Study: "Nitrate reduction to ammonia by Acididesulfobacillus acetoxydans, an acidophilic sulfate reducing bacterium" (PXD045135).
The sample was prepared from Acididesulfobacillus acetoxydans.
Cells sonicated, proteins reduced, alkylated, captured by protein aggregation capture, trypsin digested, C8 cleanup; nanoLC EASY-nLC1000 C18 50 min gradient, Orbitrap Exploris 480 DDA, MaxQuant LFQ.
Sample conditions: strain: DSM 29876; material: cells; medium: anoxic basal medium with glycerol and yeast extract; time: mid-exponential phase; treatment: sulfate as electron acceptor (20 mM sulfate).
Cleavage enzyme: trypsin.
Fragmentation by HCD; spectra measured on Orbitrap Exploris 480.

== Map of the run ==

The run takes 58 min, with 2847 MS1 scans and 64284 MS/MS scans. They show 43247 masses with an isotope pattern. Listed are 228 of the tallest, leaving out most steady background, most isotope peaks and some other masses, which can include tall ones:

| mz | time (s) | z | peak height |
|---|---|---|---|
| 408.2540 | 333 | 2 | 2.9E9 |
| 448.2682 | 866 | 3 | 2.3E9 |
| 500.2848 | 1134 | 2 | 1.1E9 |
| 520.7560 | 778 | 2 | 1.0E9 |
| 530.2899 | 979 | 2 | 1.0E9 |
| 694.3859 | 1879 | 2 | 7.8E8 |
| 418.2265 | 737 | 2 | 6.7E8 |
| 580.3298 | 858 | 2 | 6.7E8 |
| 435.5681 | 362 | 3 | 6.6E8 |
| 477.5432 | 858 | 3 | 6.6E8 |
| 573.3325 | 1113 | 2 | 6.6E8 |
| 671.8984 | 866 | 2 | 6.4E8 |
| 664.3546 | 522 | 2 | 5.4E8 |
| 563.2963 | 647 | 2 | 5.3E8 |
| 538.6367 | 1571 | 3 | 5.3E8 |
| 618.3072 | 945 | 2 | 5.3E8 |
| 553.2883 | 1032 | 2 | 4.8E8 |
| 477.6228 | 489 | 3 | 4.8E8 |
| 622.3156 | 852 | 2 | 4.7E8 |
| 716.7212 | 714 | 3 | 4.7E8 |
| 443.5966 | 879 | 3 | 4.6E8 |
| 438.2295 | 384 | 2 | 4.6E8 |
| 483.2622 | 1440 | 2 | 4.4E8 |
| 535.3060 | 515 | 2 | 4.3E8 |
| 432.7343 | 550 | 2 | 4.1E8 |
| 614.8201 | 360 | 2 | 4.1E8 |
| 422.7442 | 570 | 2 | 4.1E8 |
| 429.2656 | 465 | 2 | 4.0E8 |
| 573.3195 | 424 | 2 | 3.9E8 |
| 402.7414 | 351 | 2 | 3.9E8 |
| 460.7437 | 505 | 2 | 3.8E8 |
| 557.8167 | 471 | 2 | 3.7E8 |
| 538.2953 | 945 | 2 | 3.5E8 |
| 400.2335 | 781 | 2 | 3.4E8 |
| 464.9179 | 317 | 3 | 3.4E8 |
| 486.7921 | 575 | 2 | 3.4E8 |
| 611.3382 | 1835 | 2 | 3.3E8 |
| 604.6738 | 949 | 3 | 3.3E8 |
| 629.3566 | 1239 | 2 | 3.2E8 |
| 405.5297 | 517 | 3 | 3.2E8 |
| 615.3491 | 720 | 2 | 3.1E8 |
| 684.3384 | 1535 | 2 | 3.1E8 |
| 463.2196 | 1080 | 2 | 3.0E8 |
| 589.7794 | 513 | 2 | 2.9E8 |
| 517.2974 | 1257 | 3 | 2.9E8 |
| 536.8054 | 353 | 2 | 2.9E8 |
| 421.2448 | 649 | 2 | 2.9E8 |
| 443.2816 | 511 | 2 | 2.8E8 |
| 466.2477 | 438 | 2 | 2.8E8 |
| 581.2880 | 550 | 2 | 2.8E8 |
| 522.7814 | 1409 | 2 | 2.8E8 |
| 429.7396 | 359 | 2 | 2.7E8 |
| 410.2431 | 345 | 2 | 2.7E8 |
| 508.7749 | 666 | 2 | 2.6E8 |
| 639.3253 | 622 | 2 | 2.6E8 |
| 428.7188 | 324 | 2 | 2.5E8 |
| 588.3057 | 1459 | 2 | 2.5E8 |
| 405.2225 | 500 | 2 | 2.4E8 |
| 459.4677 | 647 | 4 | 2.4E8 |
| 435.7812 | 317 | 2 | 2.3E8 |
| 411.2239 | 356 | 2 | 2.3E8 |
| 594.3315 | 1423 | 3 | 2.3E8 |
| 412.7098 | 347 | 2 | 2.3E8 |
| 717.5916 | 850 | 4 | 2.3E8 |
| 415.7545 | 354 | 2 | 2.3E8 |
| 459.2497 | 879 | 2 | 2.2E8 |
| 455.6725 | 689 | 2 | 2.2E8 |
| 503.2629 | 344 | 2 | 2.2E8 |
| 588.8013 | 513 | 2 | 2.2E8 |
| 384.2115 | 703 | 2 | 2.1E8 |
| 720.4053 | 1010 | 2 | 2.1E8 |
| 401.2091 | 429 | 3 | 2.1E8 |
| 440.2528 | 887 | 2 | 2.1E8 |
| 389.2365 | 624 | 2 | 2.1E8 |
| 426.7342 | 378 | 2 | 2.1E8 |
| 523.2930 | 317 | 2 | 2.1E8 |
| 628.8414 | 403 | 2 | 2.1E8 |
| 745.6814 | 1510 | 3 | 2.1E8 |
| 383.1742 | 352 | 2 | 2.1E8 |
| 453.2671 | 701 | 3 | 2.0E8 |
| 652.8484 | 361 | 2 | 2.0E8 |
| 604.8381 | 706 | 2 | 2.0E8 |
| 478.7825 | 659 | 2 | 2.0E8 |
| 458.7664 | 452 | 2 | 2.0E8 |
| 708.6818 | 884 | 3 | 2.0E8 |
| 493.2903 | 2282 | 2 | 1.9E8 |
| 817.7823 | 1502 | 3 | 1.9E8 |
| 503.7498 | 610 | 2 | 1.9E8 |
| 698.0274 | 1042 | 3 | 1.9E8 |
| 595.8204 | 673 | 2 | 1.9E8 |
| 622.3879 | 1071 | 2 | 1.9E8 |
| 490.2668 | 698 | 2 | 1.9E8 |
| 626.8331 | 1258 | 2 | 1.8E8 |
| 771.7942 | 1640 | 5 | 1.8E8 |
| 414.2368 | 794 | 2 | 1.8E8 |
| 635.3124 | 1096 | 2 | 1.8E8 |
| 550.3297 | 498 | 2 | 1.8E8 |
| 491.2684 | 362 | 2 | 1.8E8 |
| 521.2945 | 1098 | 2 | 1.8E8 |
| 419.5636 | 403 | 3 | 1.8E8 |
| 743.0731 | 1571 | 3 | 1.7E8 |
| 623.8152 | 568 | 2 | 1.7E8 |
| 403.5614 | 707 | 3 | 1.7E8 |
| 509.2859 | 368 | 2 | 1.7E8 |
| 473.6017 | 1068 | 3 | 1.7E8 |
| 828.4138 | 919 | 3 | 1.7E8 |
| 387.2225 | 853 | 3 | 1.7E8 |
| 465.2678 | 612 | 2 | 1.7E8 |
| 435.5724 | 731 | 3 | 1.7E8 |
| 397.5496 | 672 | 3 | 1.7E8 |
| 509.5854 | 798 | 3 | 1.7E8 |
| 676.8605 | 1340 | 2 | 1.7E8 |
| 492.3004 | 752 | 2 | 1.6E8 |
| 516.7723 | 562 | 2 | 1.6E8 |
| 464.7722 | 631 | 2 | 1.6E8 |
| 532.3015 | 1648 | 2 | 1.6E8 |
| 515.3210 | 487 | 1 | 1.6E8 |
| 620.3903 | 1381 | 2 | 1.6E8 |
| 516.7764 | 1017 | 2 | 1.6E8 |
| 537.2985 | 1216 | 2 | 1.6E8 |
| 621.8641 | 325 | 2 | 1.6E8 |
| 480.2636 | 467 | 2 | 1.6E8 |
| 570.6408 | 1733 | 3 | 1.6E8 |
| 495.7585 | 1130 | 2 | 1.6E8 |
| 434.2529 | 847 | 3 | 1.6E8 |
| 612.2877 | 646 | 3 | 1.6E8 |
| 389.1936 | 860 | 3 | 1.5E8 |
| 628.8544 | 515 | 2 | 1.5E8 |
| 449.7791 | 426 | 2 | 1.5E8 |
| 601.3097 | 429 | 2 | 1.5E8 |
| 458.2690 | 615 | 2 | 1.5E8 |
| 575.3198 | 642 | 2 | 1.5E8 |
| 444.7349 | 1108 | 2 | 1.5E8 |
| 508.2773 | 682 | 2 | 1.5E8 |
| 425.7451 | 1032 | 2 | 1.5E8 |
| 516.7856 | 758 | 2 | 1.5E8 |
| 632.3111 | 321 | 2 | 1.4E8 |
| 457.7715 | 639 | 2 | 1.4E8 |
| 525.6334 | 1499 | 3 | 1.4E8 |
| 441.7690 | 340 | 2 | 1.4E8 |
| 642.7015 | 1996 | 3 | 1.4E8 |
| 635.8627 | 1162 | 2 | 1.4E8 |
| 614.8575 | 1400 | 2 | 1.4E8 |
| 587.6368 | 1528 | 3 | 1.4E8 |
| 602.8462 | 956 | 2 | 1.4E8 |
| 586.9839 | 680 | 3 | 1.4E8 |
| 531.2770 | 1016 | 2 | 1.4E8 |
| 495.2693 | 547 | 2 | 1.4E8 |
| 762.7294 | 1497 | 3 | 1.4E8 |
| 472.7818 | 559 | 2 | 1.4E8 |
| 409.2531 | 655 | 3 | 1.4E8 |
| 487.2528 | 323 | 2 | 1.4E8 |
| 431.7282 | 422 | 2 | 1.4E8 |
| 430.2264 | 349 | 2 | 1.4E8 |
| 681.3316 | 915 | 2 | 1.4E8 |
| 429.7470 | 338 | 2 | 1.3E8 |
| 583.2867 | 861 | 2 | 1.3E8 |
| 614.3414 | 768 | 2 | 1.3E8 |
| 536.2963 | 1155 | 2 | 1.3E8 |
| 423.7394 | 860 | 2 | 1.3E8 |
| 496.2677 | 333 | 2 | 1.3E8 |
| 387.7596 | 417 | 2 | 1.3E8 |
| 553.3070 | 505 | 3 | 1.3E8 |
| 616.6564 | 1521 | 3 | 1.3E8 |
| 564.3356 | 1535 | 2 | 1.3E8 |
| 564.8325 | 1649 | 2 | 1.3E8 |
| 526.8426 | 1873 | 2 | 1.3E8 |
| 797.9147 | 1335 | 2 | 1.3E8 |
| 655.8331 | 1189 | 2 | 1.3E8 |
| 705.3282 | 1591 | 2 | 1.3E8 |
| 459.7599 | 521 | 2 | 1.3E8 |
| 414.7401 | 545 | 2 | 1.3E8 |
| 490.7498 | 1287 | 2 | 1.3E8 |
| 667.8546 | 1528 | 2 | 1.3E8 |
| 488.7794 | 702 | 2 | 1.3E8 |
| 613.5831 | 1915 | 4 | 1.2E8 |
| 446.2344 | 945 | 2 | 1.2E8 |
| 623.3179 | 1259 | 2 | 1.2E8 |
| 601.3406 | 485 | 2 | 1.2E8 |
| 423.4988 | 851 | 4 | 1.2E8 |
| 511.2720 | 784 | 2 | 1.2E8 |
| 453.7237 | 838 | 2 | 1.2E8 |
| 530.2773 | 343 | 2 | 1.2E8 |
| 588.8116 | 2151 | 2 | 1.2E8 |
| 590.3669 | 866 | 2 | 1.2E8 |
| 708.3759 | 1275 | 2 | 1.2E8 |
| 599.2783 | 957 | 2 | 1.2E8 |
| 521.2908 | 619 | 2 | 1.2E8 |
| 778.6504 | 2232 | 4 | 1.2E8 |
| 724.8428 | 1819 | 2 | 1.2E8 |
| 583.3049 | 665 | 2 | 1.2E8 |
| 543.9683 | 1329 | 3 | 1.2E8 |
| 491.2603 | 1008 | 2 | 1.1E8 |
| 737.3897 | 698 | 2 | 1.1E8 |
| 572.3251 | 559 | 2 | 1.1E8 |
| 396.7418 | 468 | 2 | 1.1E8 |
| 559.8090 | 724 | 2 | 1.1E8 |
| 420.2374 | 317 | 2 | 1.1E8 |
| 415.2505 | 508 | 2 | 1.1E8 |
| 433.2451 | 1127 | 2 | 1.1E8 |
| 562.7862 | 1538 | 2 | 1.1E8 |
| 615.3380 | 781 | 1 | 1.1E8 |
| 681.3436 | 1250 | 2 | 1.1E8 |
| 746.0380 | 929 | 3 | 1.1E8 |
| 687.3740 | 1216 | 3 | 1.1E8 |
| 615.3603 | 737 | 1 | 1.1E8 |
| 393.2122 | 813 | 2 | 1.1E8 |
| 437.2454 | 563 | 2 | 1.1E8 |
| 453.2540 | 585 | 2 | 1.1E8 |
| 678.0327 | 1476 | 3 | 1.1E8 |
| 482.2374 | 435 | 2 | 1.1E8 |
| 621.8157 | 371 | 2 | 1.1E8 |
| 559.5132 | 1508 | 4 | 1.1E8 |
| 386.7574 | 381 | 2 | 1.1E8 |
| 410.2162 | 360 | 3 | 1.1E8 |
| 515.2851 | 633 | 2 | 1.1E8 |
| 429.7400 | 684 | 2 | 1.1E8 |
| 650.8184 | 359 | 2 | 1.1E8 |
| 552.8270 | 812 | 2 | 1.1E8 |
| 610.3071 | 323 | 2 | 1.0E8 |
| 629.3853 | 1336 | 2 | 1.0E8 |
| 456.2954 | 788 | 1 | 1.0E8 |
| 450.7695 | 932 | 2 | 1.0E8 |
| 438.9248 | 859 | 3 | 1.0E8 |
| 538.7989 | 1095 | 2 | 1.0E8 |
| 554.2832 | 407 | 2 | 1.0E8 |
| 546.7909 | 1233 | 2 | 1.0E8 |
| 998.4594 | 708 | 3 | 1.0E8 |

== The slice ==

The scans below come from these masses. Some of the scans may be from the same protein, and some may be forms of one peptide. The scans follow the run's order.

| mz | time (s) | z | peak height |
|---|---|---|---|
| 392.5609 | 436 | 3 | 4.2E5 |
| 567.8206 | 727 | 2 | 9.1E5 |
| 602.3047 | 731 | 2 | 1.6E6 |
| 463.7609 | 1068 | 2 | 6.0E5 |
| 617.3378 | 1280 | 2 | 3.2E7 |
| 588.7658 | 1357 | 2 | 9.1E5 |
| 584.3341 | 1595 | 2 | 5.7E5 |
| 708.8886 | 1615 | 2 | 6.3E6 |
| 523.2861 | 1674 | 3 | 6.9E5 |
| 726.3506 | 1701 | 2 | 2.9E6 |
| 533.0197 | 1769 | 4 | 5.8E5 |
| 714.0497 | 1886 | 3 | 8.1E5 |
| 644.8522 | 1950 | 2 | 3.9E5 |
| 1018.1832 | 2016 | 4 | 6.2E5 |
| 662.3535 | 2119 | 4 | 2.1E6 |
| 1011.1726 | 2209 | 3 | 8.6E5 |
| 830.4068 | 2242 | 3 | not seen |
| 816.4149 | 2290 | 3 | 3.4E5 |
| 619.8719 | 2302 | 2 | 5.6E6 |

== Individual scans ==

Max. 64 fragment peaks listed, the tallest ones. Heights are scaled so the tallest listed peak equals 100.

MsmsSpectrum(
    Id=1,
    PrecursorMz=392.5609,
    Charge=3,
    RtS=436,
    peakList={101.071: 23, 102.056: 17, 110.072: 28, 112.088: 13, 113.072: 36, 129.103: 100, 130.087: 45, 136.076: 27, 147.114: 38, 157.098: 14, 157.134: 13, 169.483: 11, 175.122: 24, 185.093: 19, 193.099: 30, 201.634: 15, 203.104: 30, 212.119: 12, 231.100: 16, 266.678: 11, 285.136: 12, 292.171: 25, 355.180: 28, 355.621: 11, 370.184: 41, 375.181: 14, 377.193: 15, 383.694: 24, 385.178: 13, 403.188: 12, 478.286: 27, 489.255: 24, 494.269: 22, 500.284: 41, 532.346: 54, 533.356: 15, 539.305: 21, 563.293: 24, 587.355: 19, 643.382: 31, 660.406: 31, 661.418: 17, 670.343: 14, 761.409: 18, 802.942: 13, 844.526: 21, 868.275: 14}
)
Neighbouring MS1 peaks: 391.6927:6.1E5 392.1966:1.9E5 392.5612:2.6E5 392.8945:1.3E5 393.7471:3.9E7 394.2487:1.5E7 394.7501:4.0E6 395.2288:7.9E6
Candidate sequences:
* TTEAIQSGLKK, 99%
Source protein: ATPase (DEACI_0020, A0A8S0W1J7)
Interpreted peaks: 101.071 imm(Q), 102.056 imm(E), 129.103 y1-H2O, 130.087 y1-NH3, 147.114 y1, 185.093 b2-H2O, 203.104 b2, 266.678 y5++, 385.178 b4-H2O, 403.188 b4, 478.286 y9-H2O++, 532.346 y5, 643.382 y6-NH3, 660.406 y6, 844.526 y8

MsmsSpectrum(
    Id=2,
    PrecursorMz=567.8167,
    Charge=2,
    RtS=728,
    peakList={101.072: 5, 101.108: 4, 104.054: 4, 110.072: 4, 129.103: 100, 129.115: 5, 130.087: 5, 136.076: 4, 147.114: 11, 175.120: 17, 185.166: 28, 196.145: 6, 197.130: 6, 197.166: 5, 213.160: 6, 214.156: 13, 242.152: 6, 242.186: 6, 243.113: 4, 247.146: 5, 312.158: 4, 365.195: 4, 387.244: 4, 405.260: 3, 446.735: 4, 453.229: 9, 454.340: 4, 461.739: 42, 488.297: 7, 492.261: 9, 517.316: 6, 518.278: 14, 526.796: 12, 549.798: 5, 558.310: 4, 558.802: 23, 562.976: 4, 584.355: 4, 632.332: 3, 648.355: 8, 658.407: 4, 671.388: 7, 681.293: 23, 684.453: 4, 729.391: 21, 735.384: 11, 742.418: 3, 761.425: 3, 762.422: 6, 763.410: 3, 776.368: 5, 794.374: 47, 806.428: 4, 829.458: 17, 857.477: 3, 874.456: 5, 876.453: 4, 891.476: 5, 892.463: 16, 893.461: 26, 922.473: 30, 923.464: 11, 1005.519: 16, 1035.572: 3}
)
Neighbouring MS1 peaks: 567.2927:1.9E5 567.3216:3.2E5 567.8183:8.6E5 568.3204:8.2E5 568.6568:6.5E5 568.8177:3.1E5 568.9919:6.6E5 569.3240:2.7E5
Candidate sequences:
* VLKLDSSNMK, 99%
Source protein: D21 class N6 adenine-specific DNA methyltransferase signature (DEACI_1510, A0A8S0XW80)
Interpreted peaks: 101.108 imm(K), 104.054 imm(M), 129.103 y1-H2O, 130.087 y1-NH3, 147.114 y1, 185.166 a2, 213.160 b2, 453.229 y8-NH3++, 454.340 b4, 461.739 y8++, 518.278 y9++, 681.293 y6, 776.368 y7-H2O, 794.374 y7, 857.477 b8, 922.473 y8
Likely co-fragmented peptide: QLSASGVAVM[+15.9949]R, 2+, precursor 567.80. Ions: 175.120 y1, 242.152 b2, 492.261 y4, 648.355 y6, 735.384 y7, 806.428 y8, 893.461 y9

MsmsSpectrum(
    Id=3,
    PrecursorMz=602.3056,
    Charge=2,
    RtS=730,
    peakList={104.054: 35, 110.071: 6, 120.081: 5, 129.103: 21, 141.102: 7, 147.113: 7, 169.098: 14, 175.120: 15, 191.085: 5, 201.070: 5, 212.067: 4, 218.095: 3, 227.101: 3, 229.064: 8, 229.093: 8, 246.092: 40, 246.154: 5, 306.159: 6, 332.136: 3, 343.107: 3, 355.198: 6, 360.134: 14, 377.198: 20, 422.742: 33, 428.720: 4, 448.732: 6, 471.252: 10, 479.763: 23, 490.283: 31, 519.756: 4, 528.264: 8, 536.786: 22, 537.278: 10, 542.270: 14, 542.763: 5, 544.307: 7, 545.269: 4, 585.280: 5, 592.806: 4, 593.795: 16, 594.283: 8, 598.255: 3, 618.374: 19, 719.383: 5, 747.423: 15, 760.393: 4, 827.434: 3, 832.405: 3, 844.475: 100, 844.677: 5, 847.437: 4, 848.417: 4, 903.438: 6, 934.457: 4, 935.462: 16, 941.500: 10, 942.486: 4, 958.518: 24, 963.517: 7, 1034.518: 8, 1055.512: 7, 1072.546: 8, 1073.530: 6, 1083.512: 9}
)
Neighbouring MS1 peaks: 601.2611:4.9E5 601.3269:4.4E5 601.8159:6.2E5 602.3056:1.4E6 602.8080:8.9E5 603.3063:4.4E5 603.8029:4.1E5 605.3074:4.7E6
Candidate sequences:
* MNNPEKLAMR, 99%
Source protein: D21 class N6 adenine-specific DNA methyltransferase signature (DEACI_1510, A0A8S0XW80)
Interpreted peaks: 104.054 imm(M), 175.120 y1, 218.095 a2, 229.064 b2-NH3, 229.093 NN internal, 246.092 b2, 306.159 y2, 332.136 a3, 343.107 b3-NH3, 355.198 PEK internal, 360.134 b3, 377.198 y3, 422.742 y7++, 471.252 y8-NH3++, 479.763 y8++, 490.283 y4, 536.786 y9++, 593.795 precursor-NH3++, 618.374 y5, 747.423 y6, 844.475 y7, 941.500 y8-NH3, 958.518 y8

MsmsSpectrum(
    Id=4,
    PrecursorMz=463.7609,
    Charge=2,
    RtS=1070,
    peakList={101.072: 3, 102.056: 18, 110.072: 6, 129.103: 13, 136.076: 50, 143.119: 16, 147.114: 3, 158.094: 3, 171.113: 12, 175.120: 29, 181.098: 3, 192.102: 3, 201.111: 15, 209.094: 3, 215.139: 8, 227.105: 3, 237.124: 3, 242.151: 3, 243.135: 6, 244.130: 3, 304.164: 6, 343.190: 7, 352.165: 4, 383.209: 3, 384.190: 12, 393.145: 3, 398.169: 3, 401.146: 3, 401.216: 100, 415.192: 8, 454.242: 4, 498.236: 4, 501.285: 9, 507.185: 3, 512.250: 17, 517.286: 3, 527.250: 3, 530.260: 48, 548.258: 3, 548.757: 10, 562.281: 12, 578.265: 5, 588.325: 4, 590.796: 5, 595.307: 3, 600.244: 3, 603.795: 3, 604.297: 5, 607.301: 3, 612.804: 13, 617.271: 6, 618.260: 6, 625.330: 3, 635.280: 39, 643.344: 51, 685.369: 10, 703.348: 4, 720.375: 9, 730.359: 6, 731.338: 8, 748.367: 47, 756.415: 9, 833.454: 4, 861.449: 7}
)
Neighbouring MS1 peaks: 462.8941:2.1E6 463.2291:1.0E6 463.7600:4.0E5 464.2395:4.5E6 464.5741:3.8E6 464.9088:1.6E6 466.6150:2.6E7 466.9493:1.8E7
Candidate sequences:
* GIAPSPAWK, 90%
Source protein: Penicillin binding protein transpeptidase domain (DEACI_0057, A0A8S0Y1E3)
Interpreted peaks: 129.103 y1-H2O, 143.119 a2, 147.114 y1, 171.113 b2, 242.151 b3, 343.190 y6++, 501.285 y4, 588.325 y5, 685.369 y6, 756.415 y7
Likely co-fragmented peptide: KNGDYGLLEPER, 3+, precursor 464.24. Ions: 175.120 y1, 304.164 y2, 401.216 y3, 530.260 y4, 578.265 b5, 635.280 b6, 643.344 y5, 748.367 b7, 861.449 b8

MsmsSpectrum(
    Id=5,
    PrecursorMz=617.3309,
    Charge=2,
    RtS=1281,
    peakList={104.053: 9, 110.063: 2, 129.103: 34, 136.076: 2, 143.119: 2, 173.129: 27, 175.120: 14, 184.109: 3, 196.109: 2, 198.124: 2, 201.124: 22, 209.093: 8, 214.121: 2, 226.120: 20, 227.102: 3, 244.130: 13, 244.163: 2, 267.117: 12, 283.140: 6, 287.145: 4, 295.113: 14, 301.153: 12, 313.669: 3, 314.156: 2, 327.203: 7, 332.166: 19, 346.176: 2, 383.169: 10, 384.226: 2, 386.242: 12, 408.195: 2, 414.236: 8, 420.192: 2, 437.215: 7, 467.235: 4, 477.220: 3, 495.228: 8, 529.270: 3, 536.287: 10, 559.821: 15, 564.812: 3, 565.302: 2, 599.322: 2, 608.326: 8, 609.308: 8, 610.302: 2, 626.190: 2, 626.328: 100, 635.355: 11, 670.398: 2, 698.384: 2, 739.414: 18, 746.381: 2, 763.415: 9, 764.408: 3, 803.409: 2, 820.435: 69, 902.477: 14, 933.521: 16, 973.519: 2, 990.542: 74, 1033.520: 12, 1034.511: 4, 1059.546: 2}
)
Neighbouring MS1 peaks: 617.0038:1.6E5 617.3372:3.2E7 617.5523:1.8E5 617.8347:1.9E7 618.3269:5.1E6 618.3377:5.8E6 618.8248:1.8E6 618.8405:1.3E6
Candidate sequences:
* DKGIGQVVFDR, 90%
Source protein: Large ribosomal subunit protein uL18 (rplR, A0A8S0XVA5)
Interpreted peaks: 175.120 y1, 226.120 b2-H2O, 227.102 b2-NH3, 244.130 b2, 283.140 b3-H2O, 301.153 b3, 327.203 QVV internal, 384.226 GQVV internal, 386.242 a4, 414.236 b4, 420.192 y3-NH3, 437.215 y3, 536.287 y4, 559.821 y10++, 599.322 b6, 608.326 precursor-H2O++, 635.355 y5, 698.384 b7, 746.381 y6-NH3, 763.415 y6, 803.409 y7-NH3, 820.435 y7, 933.521 y8, 973.519 y9-NH3, 990.542 y9, 1059.546 b10
Likely co-fragmented peptide: SIMYIPGNNPK, 2+, precursor 617.32. Ions: 201.124 b2, 332.166 b3, 495.228 b4, 626.328 y6, 739.414 y7, 902.477 y8, 1033.520 y9

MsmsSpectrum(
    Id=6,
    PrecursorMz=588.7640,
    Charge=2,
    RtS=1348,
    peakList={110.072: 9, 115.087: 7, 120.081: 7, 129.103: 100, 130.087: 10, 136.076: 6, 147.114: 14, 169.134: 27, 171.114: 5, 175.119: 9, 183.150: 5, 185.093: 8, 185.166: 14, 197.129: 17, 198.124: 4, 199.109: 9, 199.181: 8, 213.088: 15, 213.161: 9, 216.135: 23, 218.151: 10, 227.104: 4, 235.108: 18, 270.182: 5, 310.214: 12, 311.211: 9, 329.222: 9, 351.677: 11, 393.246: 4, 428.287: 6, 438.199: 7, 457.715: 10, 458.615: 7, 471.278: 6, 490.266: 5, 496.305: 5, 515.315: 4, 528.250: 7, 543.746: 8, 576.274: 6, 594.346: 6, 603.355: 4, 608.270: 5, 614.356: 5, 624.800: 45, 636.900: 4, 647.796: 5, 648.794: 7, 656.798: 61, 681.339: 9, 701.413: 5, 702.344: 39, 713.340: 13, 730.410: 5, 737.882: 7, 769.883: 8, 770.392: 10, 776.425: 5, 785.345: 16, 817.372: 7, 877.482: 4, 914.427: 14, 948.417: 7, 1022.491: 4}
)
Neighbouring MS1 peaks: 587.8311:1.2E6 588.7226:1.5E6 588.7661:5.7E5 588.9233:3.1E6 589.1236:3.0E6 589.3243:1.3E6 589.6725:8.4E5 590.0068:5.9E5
Candidate sequences:
* DFPDPDISDR, 99%
Source protein: Uncharacterized protein (DEACI_0527, A0A8S0Y244)
Interpreted peaks: 120.081 imm(F), 175.119 y1, 235.108 a2, 351.677 y6++, 457.715 y8++, 490.266 y4, 702.344 y6, 817.372 y7, 914.427 y8

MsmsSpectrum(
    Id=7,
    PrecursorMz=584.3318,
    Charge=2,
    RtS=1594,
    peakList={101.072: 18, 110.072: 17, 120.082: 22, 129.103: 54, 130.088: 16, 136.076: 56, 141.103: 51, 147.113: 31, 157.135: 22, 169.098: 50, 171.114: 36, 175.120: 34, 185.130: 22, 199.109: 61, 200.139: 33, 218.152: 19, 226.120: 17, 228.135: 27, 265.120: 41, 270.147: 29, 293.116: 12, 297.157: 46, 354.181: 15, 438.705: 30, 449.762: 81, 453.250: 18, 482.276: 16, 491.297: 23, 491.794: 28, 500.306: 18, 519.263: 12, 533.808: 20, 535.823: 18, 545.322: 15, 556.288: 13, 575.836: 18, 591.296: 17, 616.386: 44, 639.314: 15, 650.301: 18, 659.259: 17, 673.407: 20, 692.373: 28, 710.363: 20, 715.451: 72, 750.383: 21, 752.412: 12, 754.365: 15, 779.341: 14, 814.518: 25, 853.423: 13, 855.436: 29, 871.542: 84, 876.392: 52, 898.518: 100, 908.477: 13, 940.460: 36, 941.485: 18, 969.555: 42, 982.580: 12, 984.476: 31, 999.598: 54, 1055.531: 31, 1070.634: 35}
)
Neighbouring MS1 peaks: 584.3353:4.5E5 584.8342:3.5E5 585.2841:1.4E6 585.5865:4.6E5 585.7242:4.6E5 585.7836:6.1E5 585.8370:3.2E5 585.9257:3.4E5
Candidate sequences:
* TPAPQWNLIK, 99%
Source protein: Cobalamin (Vitamin B12)-binding domain protein (DEACI_2404, A0A8S0XBX1)
Interpreted peaks: 101.072 imm(Q), 129.103 y1-H2O, 130.088 y1-NH3, 147.113 y1, 171.114 a2, 199.109 b2, 270.147 b3, 297.157 APQ internal, 449.762 y7++, 533.808 y9++, 673.407 y5, 752.412 PQWNLI internal, 898.518 y7, 969.555 y8

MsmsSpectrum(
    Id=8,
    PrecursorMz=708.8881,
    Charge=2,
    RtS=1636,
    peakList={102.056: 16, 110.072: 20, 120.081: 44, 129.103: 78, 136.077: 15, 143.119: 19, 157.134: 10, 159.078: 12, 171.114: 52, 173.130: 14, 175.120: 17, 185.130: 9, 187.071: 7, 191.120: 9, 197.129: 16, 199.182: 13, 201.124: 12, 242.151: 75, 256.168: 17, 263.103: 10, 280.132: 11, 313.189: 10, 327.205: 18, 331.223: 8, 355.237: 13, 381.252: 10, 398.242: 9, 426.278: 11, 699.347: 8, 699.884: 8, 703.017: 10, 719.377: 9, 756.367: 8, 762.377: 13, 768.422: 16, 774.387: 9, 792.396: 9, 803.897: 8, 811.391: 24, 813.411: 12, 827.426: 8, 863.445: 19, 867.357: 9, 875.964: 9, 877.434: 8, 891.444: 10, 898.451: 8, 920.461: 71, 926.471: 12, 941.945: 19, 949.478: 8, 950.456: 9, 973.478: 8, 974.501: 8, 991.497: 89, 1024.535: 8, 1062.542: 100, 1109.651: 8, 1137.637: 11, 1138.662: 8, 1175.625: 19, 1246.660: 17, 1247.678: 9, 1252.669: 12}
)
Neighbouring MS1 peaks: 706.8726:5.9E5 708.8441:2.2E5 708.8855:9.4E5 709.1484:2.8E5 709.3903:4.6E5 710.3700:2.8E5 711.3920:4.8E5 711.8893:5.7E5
Candidate sequences:
* VAALAAGAREGGLNF, 99%
Source protein: Large ribosomal subunit protein uL18 (rplR, A0A8S0XVA5)
Interpreted peaks: 102.056 imm(E), 120.081 imm(F), 143.119 a2, 157.134 AL-CO internal, 159.078 EG-CO internal, 171.114 b2, 185.130 AL internal, 187.071 EG internal, 242.151 b3, 256.168 AAL internal, 263.103 y2-NH3, 280.132 y2, 313.189 LAAG internal, 327.205 AALA internal, 355.237 b4, 426.278 b5, 699.884 precursor-H2O++, 774.387 y7-H2O, 792.396 y7, 863.445 y8, 920.461 y9, 973.478 y10-H2O, 991.497 y10, 1024.535 b12, 1062.542 y11, 1109.651 a13, 1137.637 b13, 1175.625 y12, 1246.660 y13

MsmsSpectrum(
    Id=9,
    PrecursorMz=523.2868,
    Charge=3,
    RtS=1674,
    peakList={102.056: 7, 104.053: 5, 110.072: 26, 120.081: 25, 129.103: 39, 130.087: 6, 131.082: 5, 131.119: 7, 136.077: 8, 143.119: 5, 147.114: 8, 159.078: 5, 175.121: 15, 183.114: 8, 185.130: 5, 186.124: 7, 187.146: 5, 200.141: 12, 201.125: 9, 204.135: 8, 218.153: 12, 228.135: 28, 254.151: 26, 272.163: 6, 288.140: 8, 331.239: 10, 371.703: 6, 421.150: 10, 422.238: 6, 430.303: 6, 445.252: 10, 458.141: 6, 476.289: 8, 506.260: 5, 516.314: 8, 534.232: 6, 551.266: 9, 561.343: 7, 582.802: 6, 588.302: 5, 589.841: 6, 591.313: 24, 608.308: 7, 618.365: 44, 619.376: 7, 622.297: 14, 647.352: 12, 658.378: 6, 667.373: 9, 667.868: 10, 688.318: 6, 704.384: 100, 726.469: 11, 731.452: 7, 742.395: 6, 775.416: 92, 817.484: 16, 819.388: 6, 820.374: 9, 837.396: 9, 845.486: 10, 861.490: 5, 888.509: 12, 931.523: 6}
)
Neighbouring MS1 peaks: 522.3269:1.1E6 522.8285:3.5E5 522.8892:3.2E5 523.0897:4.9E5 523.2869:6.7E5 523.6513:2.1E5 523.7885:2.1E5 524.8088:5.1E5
Candidate sequences:
* QHGDLATNLGMVLAK, 99%
Source protein: Arginine--tRNA ligase (argS, A0A8S0W6D8)
Interpreted peaks: 104.053 imm(M), 110.072 imm(H), 129.103 y1-H2O, 130.087 y1-NH3, 147.114 y1, 200.141 y2-H2O, 201.125 y2-NH3, 218.153 y2, 288.140 GMV internal, 331.239 y3, 421.150 b4-NH3, 430.303 y4, 534.232 b5-NH3, 551.266 b5, 561.343 y5, 618.365 y6, 622.297 b6, 731.452 y7, 819.388 b8-H2O, 820.374 b8-NH3, 837.396 b8, 845.486 y8

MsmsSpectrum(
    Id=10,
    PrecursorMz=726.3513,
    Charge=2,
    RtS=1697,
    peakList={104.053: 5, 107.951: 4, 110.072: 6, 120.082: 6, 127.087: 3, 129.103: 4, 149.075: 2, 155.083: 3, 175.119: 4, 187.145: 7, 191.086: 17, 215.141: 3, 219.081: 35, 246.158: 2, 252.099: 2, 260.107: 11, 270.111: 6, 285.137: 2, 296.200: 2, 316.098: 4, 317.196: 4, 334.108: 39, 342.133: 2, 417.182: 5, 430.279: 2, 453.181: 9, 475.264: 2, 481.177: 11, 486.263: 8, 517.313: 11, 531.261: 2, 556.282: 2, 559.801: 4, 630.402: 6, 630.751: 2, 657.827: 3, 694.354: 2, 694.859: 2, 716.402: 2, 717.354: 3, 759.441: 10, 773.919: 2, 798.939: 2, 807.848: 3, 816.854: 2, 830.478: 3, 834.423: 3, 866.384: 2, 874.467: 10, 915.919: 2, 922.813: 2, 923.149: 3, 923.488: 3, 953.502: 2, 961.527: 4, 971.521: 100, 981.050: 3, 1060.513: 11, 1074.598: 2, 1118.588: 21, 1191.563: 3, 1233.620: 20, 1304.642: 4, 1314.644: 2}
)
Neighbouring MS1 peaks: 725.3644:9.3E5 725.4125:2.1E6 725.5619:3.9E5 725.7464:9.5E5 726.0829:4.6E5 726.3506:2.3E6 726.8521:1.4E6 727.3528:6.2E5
Candidate sequences:
* M[+15.9949]ADFPDEISLAAR, 99%
Source protein: Arginine--tRNA ligase (argS, A0A8S0W6D8)
Interpreted peaks: 104.053 imm(M), 120.082 imm(F), 155.083 b2-CH4SO, 175.119 y1, 191.086 a2, 219.081 b2, 246.158 y2, 270.111 b3-CH4SO, 316.098 b3-H2O, 317.196 y3, 334.108 b3, 342.133 PDE internal, 417.182 b4-CH4SO, 430.279 y4, 453.181 a4, 481.177 b4, 486.263 y9++, 517.313 y5, 559.801 y10++, 630.402 y6, 694.354 precursor-CH4SO++, 694.859 precursor-CH4SO++ 13C, 759.441 y7, 874.467 y8, 953.502 y9-H2O, 971.521 y9, 1118.588 y10, 1233.620 y11, 1304.642 y12

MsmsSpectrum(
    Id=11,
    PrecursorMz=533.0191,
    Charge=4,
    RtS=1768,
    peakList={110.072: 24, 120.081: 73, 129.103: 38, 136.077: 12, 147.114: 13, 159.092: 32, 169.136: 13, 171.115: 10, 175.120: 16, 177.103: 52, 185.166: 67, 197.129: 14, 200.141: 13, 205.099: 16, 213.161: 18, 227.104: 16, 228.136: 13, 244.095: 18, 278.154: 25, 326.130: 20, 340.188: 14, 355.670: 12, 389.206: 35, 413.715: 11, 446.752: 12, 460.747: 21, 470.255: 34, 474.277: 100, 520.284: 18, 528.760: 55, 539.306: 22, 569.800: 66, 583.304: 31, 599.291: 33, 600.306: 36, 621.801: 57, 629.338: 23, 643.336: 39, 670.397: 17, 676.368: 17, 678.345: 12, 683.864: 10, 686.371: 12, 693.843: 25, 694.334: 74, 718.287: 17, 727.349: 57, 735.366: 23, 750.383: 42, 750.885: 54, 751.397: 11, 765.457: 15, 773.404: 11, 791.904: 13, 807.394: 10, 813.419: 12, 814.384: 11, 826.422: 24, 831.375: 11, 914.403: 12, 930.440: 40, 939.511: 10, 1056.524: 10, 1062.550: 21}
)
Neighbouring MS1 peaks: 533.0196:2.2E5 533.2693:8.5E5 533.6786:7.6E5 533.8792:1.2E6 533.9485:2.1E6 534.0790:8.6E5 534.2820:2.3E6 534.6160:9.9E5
Candidate sequences:
* GFDQVINIWGADHHGHVAR, 99%
Source protein: Arginine--tRNA ligase (argS, A0A8S0W6D8)
Interpreted peaks: 110.072 imm(H), 120.081 imm(F), 159.092 imm(W), 175.120 y1, 177.103 a2, 205.099 b2, 244.095 GAD internal, 528.760 y10++, 539.306 y5, 621.801 y11++, 676.368 y6, 678.345 y12++, 727.349 b13++, 735.366 y13++, 791.904 y14++, 813.419 y7, 1056.524 y10
Likely co-fragmented peptide: VIGMHFMNPVPVMK, 3+, precursor 533.95. Ions: 147.114 y1, 213.161 b2, 278.154 y2, 474.277 y4, 670.397 y6, 930.440 b8, 1062.550 y9

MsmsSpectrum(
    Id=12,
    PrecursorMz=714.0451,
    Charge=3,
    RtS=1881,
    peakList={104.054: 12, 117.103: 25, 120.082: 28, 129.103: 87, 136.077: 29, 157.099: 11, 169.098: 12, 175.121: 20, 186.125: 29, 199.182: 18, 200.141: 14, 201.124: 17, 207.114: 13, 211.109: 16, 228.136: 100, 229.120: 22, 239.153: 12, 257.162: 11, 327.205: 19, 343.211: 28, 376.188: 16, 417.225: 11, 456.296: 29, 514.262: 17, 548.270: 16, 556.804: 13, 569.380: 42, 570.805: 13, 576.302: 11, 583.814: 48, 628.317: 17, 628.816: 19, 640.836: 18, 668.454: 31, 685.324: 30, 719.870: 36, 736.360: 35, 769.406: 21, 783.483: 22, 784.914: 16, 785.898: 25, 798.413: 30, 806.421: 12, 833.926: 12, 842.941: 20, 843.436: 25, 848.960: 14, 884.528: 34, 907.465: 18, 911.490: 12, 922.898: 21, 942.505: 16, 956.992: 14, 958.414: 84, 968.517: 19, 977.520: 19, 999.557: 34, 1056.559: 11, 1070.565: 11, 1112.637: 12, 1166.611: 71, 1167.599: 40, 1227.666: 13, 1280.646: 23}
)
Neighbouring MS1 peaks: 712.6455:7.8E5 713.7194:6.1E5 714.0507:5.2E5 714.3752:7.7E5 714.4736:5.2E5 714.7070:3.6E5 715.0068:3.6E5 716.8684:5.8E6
Candidate sequences:
* VQVEFVSANPTGLLHMGNAR, 99%
Source protein: Arginine--tRNA ligase (argS, A0A8S0W6D8)
Interpreted peaks: 104.054 imm(M), 120.082 imm(F), 175.121 y1, 200.141 a2, 201.124 VE-CO internal, 211.109 b2-NH3, 228.136 b2, 229.120 VE internal, 327.205 b3, 376.188 VEF internal, 417.225 y4, 548.270 y5, 583.814 y11++, 640.836 y12++, 685.324 y6, 719.870 y14++, 769.406 y15++, 798.413 y7, 833.926 y16-H2O++, 842.941 y16++, 843.436 b8-NH3, 907.465 y17++, 911.490 y8, 956.992 y18++, 968.517 y9, 1070.565 precursor++, 1166.611 y11
Likely co-fragmented peptide: GKAWKFGHDIDTDVIIPAR, 3+, precursor 713.72. Ions: 186.125 b2, 257.162 b3, 343.211 y3, 456.296 y4, 569.380 y5, 668.454 y6, 783.483 y7, 884.528 y8, 999.557 y9, 1112.637 y10, 1227.666 y11

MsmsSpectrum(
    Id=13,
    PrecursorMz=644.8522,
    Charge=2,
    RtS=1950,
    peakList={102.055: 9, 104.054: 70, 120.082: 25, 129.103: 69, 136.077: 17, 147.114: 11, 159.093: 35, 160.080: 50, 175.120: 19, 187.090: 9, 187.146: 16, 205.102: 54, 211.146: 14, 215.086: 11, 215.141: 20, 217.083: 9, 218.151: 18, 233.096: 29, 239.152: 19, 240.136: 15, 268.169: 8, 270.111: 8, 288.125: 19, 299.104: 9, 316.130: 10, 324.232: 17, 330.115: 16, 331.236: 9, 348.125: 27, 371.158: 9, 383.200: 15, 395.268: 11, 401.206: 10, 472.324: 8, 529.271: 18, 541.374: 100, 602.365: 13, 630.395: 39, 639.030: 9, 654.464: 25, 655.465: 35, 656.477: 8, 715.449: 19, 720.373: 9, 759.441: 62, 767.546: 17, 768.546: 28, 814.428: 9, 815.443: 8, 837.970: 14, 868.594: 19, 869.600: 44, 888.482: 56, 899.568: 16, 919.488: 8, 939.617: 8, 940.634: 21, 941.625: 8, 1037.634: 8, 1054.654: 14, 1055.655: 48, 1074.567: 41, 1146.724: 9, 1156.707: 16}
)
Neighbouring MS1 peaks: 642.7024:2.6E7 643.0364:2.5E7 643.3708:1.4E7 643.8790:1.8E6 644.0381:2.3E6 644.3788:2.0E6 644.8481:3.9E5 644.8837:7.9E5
Candidate sequences:
* LTWEEGTALLR, 99%
Source protein: Cyclic dehypoxanthine futalosine synthase (mqnC, A0A8S0VXA0)
Interpreted peaks: 102.055 imm(E), 159.093 imm(W), 175.120 y1, 187.146 a2, 215.141 b2, 472.324 y4, 529.271 y9-NH3++, 630.395 y6, 759.441 y7, 888.482 y8, 1074.567 y9
Likely co-fragmented peptide: MTDATLIPLIAK, 2+, precursor 643.88. Ions: 147.114 y1, 218.151 y2, 233.096 b2, 331.236 y3, 348.125 b3, 541.374 y5, 654.464 y6, 767.546 y7, 868.594 y8, 1054.654 y10

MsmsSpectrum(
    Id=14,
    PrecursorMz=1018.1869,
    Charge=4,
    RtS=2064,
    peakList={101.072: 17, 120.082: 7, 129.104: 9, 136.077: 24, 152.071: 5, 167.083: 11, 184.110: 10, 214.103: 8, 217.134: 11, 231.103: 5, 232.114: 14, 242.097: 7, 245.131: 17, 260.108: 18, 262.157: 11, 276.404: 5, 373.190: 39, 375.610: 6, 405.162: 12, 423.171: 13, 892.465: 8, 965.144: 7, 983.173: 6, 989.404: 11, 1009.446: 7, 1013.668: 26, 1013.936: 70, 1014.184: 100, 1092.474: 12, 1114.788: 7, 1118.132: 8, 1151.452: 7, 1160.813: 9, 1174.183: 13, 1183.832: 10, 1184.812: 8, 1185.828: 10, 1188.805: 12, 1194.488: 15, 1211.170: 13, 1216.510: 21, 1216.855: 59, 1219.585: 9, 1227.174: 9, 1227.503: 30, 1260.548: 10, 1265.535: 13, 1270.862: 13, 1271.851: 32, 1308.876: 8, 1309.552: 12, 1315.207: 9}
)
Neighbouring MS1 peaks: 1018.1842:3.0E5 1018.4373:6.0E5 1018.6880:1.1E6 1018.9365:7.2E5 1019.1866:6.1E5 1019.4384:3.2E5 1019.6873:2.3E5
Candidate sequences: unidentified

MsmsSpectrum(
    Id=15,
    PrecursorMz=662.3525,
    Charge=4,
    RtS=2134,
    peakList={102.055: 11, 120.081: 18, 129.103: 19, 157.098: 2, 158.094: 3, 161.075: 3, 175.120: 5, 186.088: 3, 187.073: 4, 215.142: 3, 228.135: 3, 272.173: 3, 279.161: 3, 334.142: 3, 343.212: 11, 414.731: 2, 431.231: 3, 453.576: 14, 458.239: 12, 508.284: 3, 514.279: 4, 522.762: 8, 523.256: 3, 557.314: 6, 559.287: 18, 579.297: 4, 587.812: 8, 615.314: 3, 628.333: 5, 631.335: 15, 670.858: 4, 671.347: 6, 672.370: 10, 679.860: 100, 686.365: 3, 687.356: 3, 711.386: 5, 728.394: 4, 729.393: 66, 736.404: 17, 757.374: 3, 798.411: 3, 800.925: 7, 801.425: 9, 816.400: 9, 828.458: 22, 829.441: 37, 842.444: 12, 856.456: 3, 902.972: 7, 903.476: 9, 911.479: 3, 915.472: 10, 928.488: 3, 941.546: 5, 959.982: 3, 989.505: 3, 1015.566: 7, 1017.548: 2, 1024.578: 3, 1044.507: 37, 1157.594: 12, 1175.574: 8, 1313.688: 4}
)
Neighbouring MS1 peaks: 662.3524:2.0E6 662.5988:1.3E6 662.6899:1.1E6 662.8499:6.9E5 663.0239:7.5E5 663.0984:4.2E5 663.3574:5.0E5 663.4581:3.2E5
Candidate sequences:
* AKTQGELNFGELPSFVLEEPRER, 90%
Source protein: Arginine--tRNA ligase (argS, A0A8S0W6D8)
Interpreted peaks: 102.055 imm(E), 120.081 imm(F), 158.094 y1-NH3, 175.120 y1, 186.088 QG internal, 187.073 GE internal, 228.135 LN internal, 279.161 y4++, 334.142 FGE internal, 431.231 PSFV internal, 453.576 y11+++, 514.279 y8++, 557.314 y4, 579.297 y9-NH3++, 587.812 y9++, 615.314 b6, 631.335 y10++, 670.858 y11-H2O++, 671.347 y11-NH3++, 679.860 y11++, 686.365 y5, 728.394 b7, 736.404 y12++, 800.925 y13++, 801.425 y13++ 13C, 816.400 y21+++, 829.441 y14++, 842.444 b8, 902.972 y15++, 903.476 y15++ 13C, 928.488 y7, 959.982 y16++, 989.505 b9, 1157.594 y9-NH3, 1175.574 b11

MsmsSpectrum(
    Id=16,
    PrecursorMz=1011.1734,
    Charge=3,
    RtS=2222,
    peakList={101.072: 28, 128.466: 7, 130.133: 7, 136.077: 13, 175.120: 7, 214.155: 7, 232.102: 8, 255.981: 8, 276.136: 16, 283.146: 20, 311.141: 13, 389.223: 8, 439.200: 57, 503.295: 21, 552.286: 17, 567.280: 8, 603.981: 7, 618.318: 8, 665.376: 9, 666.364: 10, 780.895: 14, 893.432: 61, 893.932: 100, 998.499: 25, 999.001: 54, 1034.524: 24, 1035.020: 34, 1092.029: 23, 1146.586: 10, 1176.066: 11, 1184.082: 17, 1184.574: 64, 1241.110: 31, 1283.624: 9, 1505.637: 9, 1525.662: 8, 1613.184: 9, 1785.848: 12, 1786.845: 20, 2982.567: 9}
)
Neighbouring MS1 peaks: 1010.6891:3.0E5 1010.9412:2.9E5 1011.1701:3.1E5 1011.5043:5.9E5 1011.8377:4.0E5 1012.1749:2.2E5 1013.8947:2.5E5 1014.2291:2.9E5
Candidate sequences:
* YFQILGQDAPIPEGGYHGEDLLDTVQR, 90%
Source protein: Arginine--tRNA ligase (argS, A0A8S0W6D8)
Interpreted peaks: 101.072 imm(Q), 136.077 imm(Y), 175.120 y1, 283.146 a2, 311.141 b2, 389.223 FQI internal, 439.200 b3, 503.295 y4, 552.286 b4, 618.318 y5, 665.376 b5, 893.432 y16++, 893.932 y16++ 13C, 998.499 y18++, 999.001 y18++ 13C, 1184.082 y22++, 1785.848 y16, 1786.845 y16 13C

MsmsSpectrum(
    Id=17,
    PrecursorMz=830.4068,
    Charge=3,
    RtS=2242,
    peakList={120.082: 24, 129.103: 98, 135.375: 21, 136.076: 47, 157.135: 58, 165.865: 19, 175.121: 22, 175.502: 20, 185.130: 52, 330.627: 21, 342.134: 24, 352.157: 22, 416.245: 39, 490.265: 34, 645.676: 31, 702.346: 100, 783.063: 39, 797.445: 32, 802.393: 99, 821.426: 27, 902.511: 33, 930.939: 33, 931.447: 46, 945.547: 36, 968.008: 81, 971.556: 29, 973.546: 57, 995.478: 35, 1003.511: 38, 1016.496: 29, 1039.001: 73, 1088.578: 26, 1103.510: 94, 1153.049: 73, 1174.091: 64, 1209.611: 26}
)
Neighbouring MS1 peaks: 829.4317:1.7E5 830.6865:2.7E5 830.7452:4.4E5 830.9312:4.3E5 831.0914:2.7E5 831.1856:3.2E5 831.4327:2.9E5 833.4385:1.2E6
Relative to scan 6, this peptide measures about 1312.69 Da heavier. Shared peaks include scan 6's y1, y4 and y6.
Candidate sequences:
* ALVESELNVAMRDFPDPDISDR, 90%
Source protein: Uncharacterized protein (DEACI_0527, A0A8S0Y244)
Interpreted peaks: 120.082 imm(F), 157.135 a2, 175.121 y1, 185.130 b2, 490.265 y4, 702.346 y6, 995.478 y17++, 1039.001 y18++, 1103.510 y19++, 1153.049 y20++

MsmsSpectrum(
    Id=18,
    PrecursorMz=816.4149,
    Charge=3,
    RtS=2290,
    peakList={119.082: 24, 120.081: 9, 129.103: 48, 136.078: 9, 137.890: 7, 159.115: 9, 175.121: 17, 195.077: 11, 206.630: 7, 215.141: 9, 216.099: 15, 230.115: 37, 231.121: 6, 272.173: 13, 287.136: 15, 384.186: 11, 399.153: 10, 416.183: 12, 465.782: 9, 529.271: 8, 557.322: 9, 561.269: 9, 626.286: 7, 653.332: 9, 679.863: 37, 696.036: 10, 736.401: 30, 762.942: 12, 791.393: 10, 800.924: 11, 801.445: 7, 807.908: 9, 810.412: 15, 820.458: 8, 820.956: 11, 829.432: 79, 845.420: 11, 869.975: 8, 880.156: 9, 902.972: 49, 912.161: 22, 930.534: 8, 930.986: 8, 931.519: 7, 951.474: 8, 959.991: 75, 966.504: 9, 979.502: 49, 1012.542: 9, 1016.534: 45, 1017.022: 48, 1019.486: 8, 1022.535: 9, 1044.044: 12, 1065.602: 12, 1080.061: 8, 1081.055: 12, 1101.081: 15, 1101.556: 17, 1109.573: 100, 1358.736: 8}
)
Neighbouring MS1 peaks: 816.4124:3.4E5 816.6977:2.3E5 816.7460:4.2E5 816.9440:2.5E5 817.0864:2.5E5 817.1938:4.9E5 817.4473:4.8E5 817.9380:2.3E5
Relative to scan 15, the neutral mass is about 199.16 Da lighter. Shared peaks include scan 15's y1, y4, y11++, y12++, y13++, y14++, y15++ and y16++.
Candidate sequences:
* TQGELNFGELPSFVLEEPRER, 99%
Source protein: Arginine--tRNA ligase (argS, A0A8S0W6D8)
Interpreted peaks: 120.081 imm(F), 175.121 y1, 230.115 b2, 287.136 b3, 399.153 b4-NH3, 416.183 b4, 529.271 b5, 557.322 y4, 626.286 b6-NH3, 679.863 y11++, 736.401 y12++, 800.924 y13++, 810.412 precursor-H2O+++, 829.432 y14++, 902.972 y15++, 951.474 y16-NH3++, 959.991 y16++, 1016.534 y17++, 1081.055 y18++, 1109.573 y19++, 1358.736 y11

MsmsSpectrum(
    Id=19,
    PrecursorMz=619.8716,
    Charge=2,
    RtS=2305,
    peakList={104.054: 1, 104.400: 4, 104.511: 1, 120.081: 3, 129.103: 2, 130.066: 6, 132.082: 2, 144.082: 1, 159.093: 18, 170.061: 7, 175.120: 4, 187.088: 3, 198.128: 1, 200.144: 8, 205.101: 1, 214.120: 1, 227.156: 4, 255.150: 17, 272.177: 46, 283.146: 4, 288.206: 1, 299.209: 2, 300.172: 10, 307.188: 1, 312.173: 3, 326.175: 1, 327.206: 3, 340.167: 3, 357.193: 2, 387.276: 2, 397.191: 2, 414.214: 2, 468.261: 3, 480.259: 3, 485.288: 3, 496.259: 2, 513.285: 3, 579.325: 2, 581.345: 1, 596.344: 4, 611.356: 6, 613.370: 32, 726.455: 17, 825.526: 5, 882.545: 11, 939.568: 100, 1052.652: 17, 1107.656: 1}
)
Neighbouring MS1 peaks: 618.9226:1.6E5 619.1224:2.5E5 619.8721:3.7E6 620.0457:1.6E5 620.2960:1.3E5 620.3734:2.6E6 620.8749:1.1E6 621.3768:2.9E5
Candidate sequences:
* WLGGVIPEVLR, 99%
Source protein: Arginine--tRNA ligase (argS, A0A8S0W6D8)
Interpreted peaks: 159.093 imm(W), 175.120 y1, 214.120 GGV internal, 272.177 a2, 288.206 y2, 300.172 b2, 307.188 y5++, 326.175 PEV internal, 327.206 LGGV internal, 357.193 b3, 387.276 y3, 414.214 b4, 485.288 a5, 513.285 b5, 596.344 y5-NH3, 611.356 precursor-NH3++, 613.370 y5, 726.455 y6, 825.526 y7, 882.545 y8, 939.568 y9, 1052.652 y10

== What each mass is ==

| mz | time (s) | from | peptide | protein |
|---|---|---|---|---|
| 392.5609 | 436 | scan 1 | TTEAIQSGLKK | ATPase (A0A8S0W1J7) |
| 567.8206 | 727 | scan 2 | VLKLDSSNMK | D21 class N6 adenine-specific DNA methyltransferase signature (A0A8S0XW80) |
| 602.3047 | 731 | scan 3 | MNNPEKLAMR | D21 class N6 adenine-specific DNA methyltransferase signature (A0A8S0XW80) |
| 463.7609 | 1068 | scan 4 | GIAPSPAWK | Penicillin binding protein transpeptidase domain (A0A8S0Y1E3) |
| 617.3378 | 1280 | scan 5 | DKGIGQVVFDR | rplR |
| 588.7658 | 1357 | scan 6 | DFPDPDISDR | Uncharacterized protein (A0A8S0Y244) |
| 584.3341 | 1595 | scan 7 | TPAPQWNLIK | Cobalamin (Vitamin B12)-binding domain protein (A0A8S0XBX1) |
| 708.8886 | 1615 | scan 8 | VAALAAGAREGGLNF | rplR |
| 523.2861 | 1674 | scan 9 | QHGDLATNLGMVLAK | argS |
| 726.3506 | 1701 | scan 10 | M[+15.9949]ADFPDEISLAAR | argS |
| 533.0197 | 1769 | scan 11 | GFDQVINIWGADHHGHVAR | argS |
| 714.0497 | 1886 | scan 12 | VQVEFVSANPTGLLHMGNAR | argS |
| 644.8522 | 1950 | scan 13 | LTWEEGTALLR | mqnC |
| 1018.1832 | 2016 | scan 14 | unassigned | - |
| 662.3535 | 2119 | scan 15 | AKTQGELNFGELPSFVLEEPRER | argS |
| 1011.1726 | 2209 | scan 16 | YFQILGQDAPIPEGGYHGEDLLDTVQR | argS |
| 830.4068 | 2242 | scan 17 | ALVESELNVAMRDFPDPDISDR | Uncharacterized protein (A0A8S0Y244) |
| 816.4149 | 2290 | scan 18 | TQGELNFGELPSFVLEEPRER | argS |
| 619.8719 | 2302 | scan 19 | WLGGVIPEVLR | argS |

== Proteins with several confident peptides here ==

- Scans 2 and 3: 2 peptides of D21 class N6 adenine-specific DNA methyltransferase signature (DEACI_1510, A0A8S0XW80). These scans cover residues 1-10 and 502-511 of its 631 residues.
- Scans 5 and 8: 2 peptides of Large ribosomal subunit protein uL18 (rplR, A0A8S0XVA5). These scans cover residues 89-99 and 108-122 of its 122 residues.
- Scans 6 and 17: 2 peptides of Uncharacterized protein (DEACI_0527, A0A8S0Y244). These scans cover residues 35-56 of its 72 residues.
- Scans 9, 10, 11, 12, 15, 16, 18 and 19: 8 peptides of Arginine--tRNA ligase (argS, A0A8S0W6D8). These scans cover residues 22-59, 102-112, 128-147, 190-216, 334-352 and 485-497 of its 561 residues.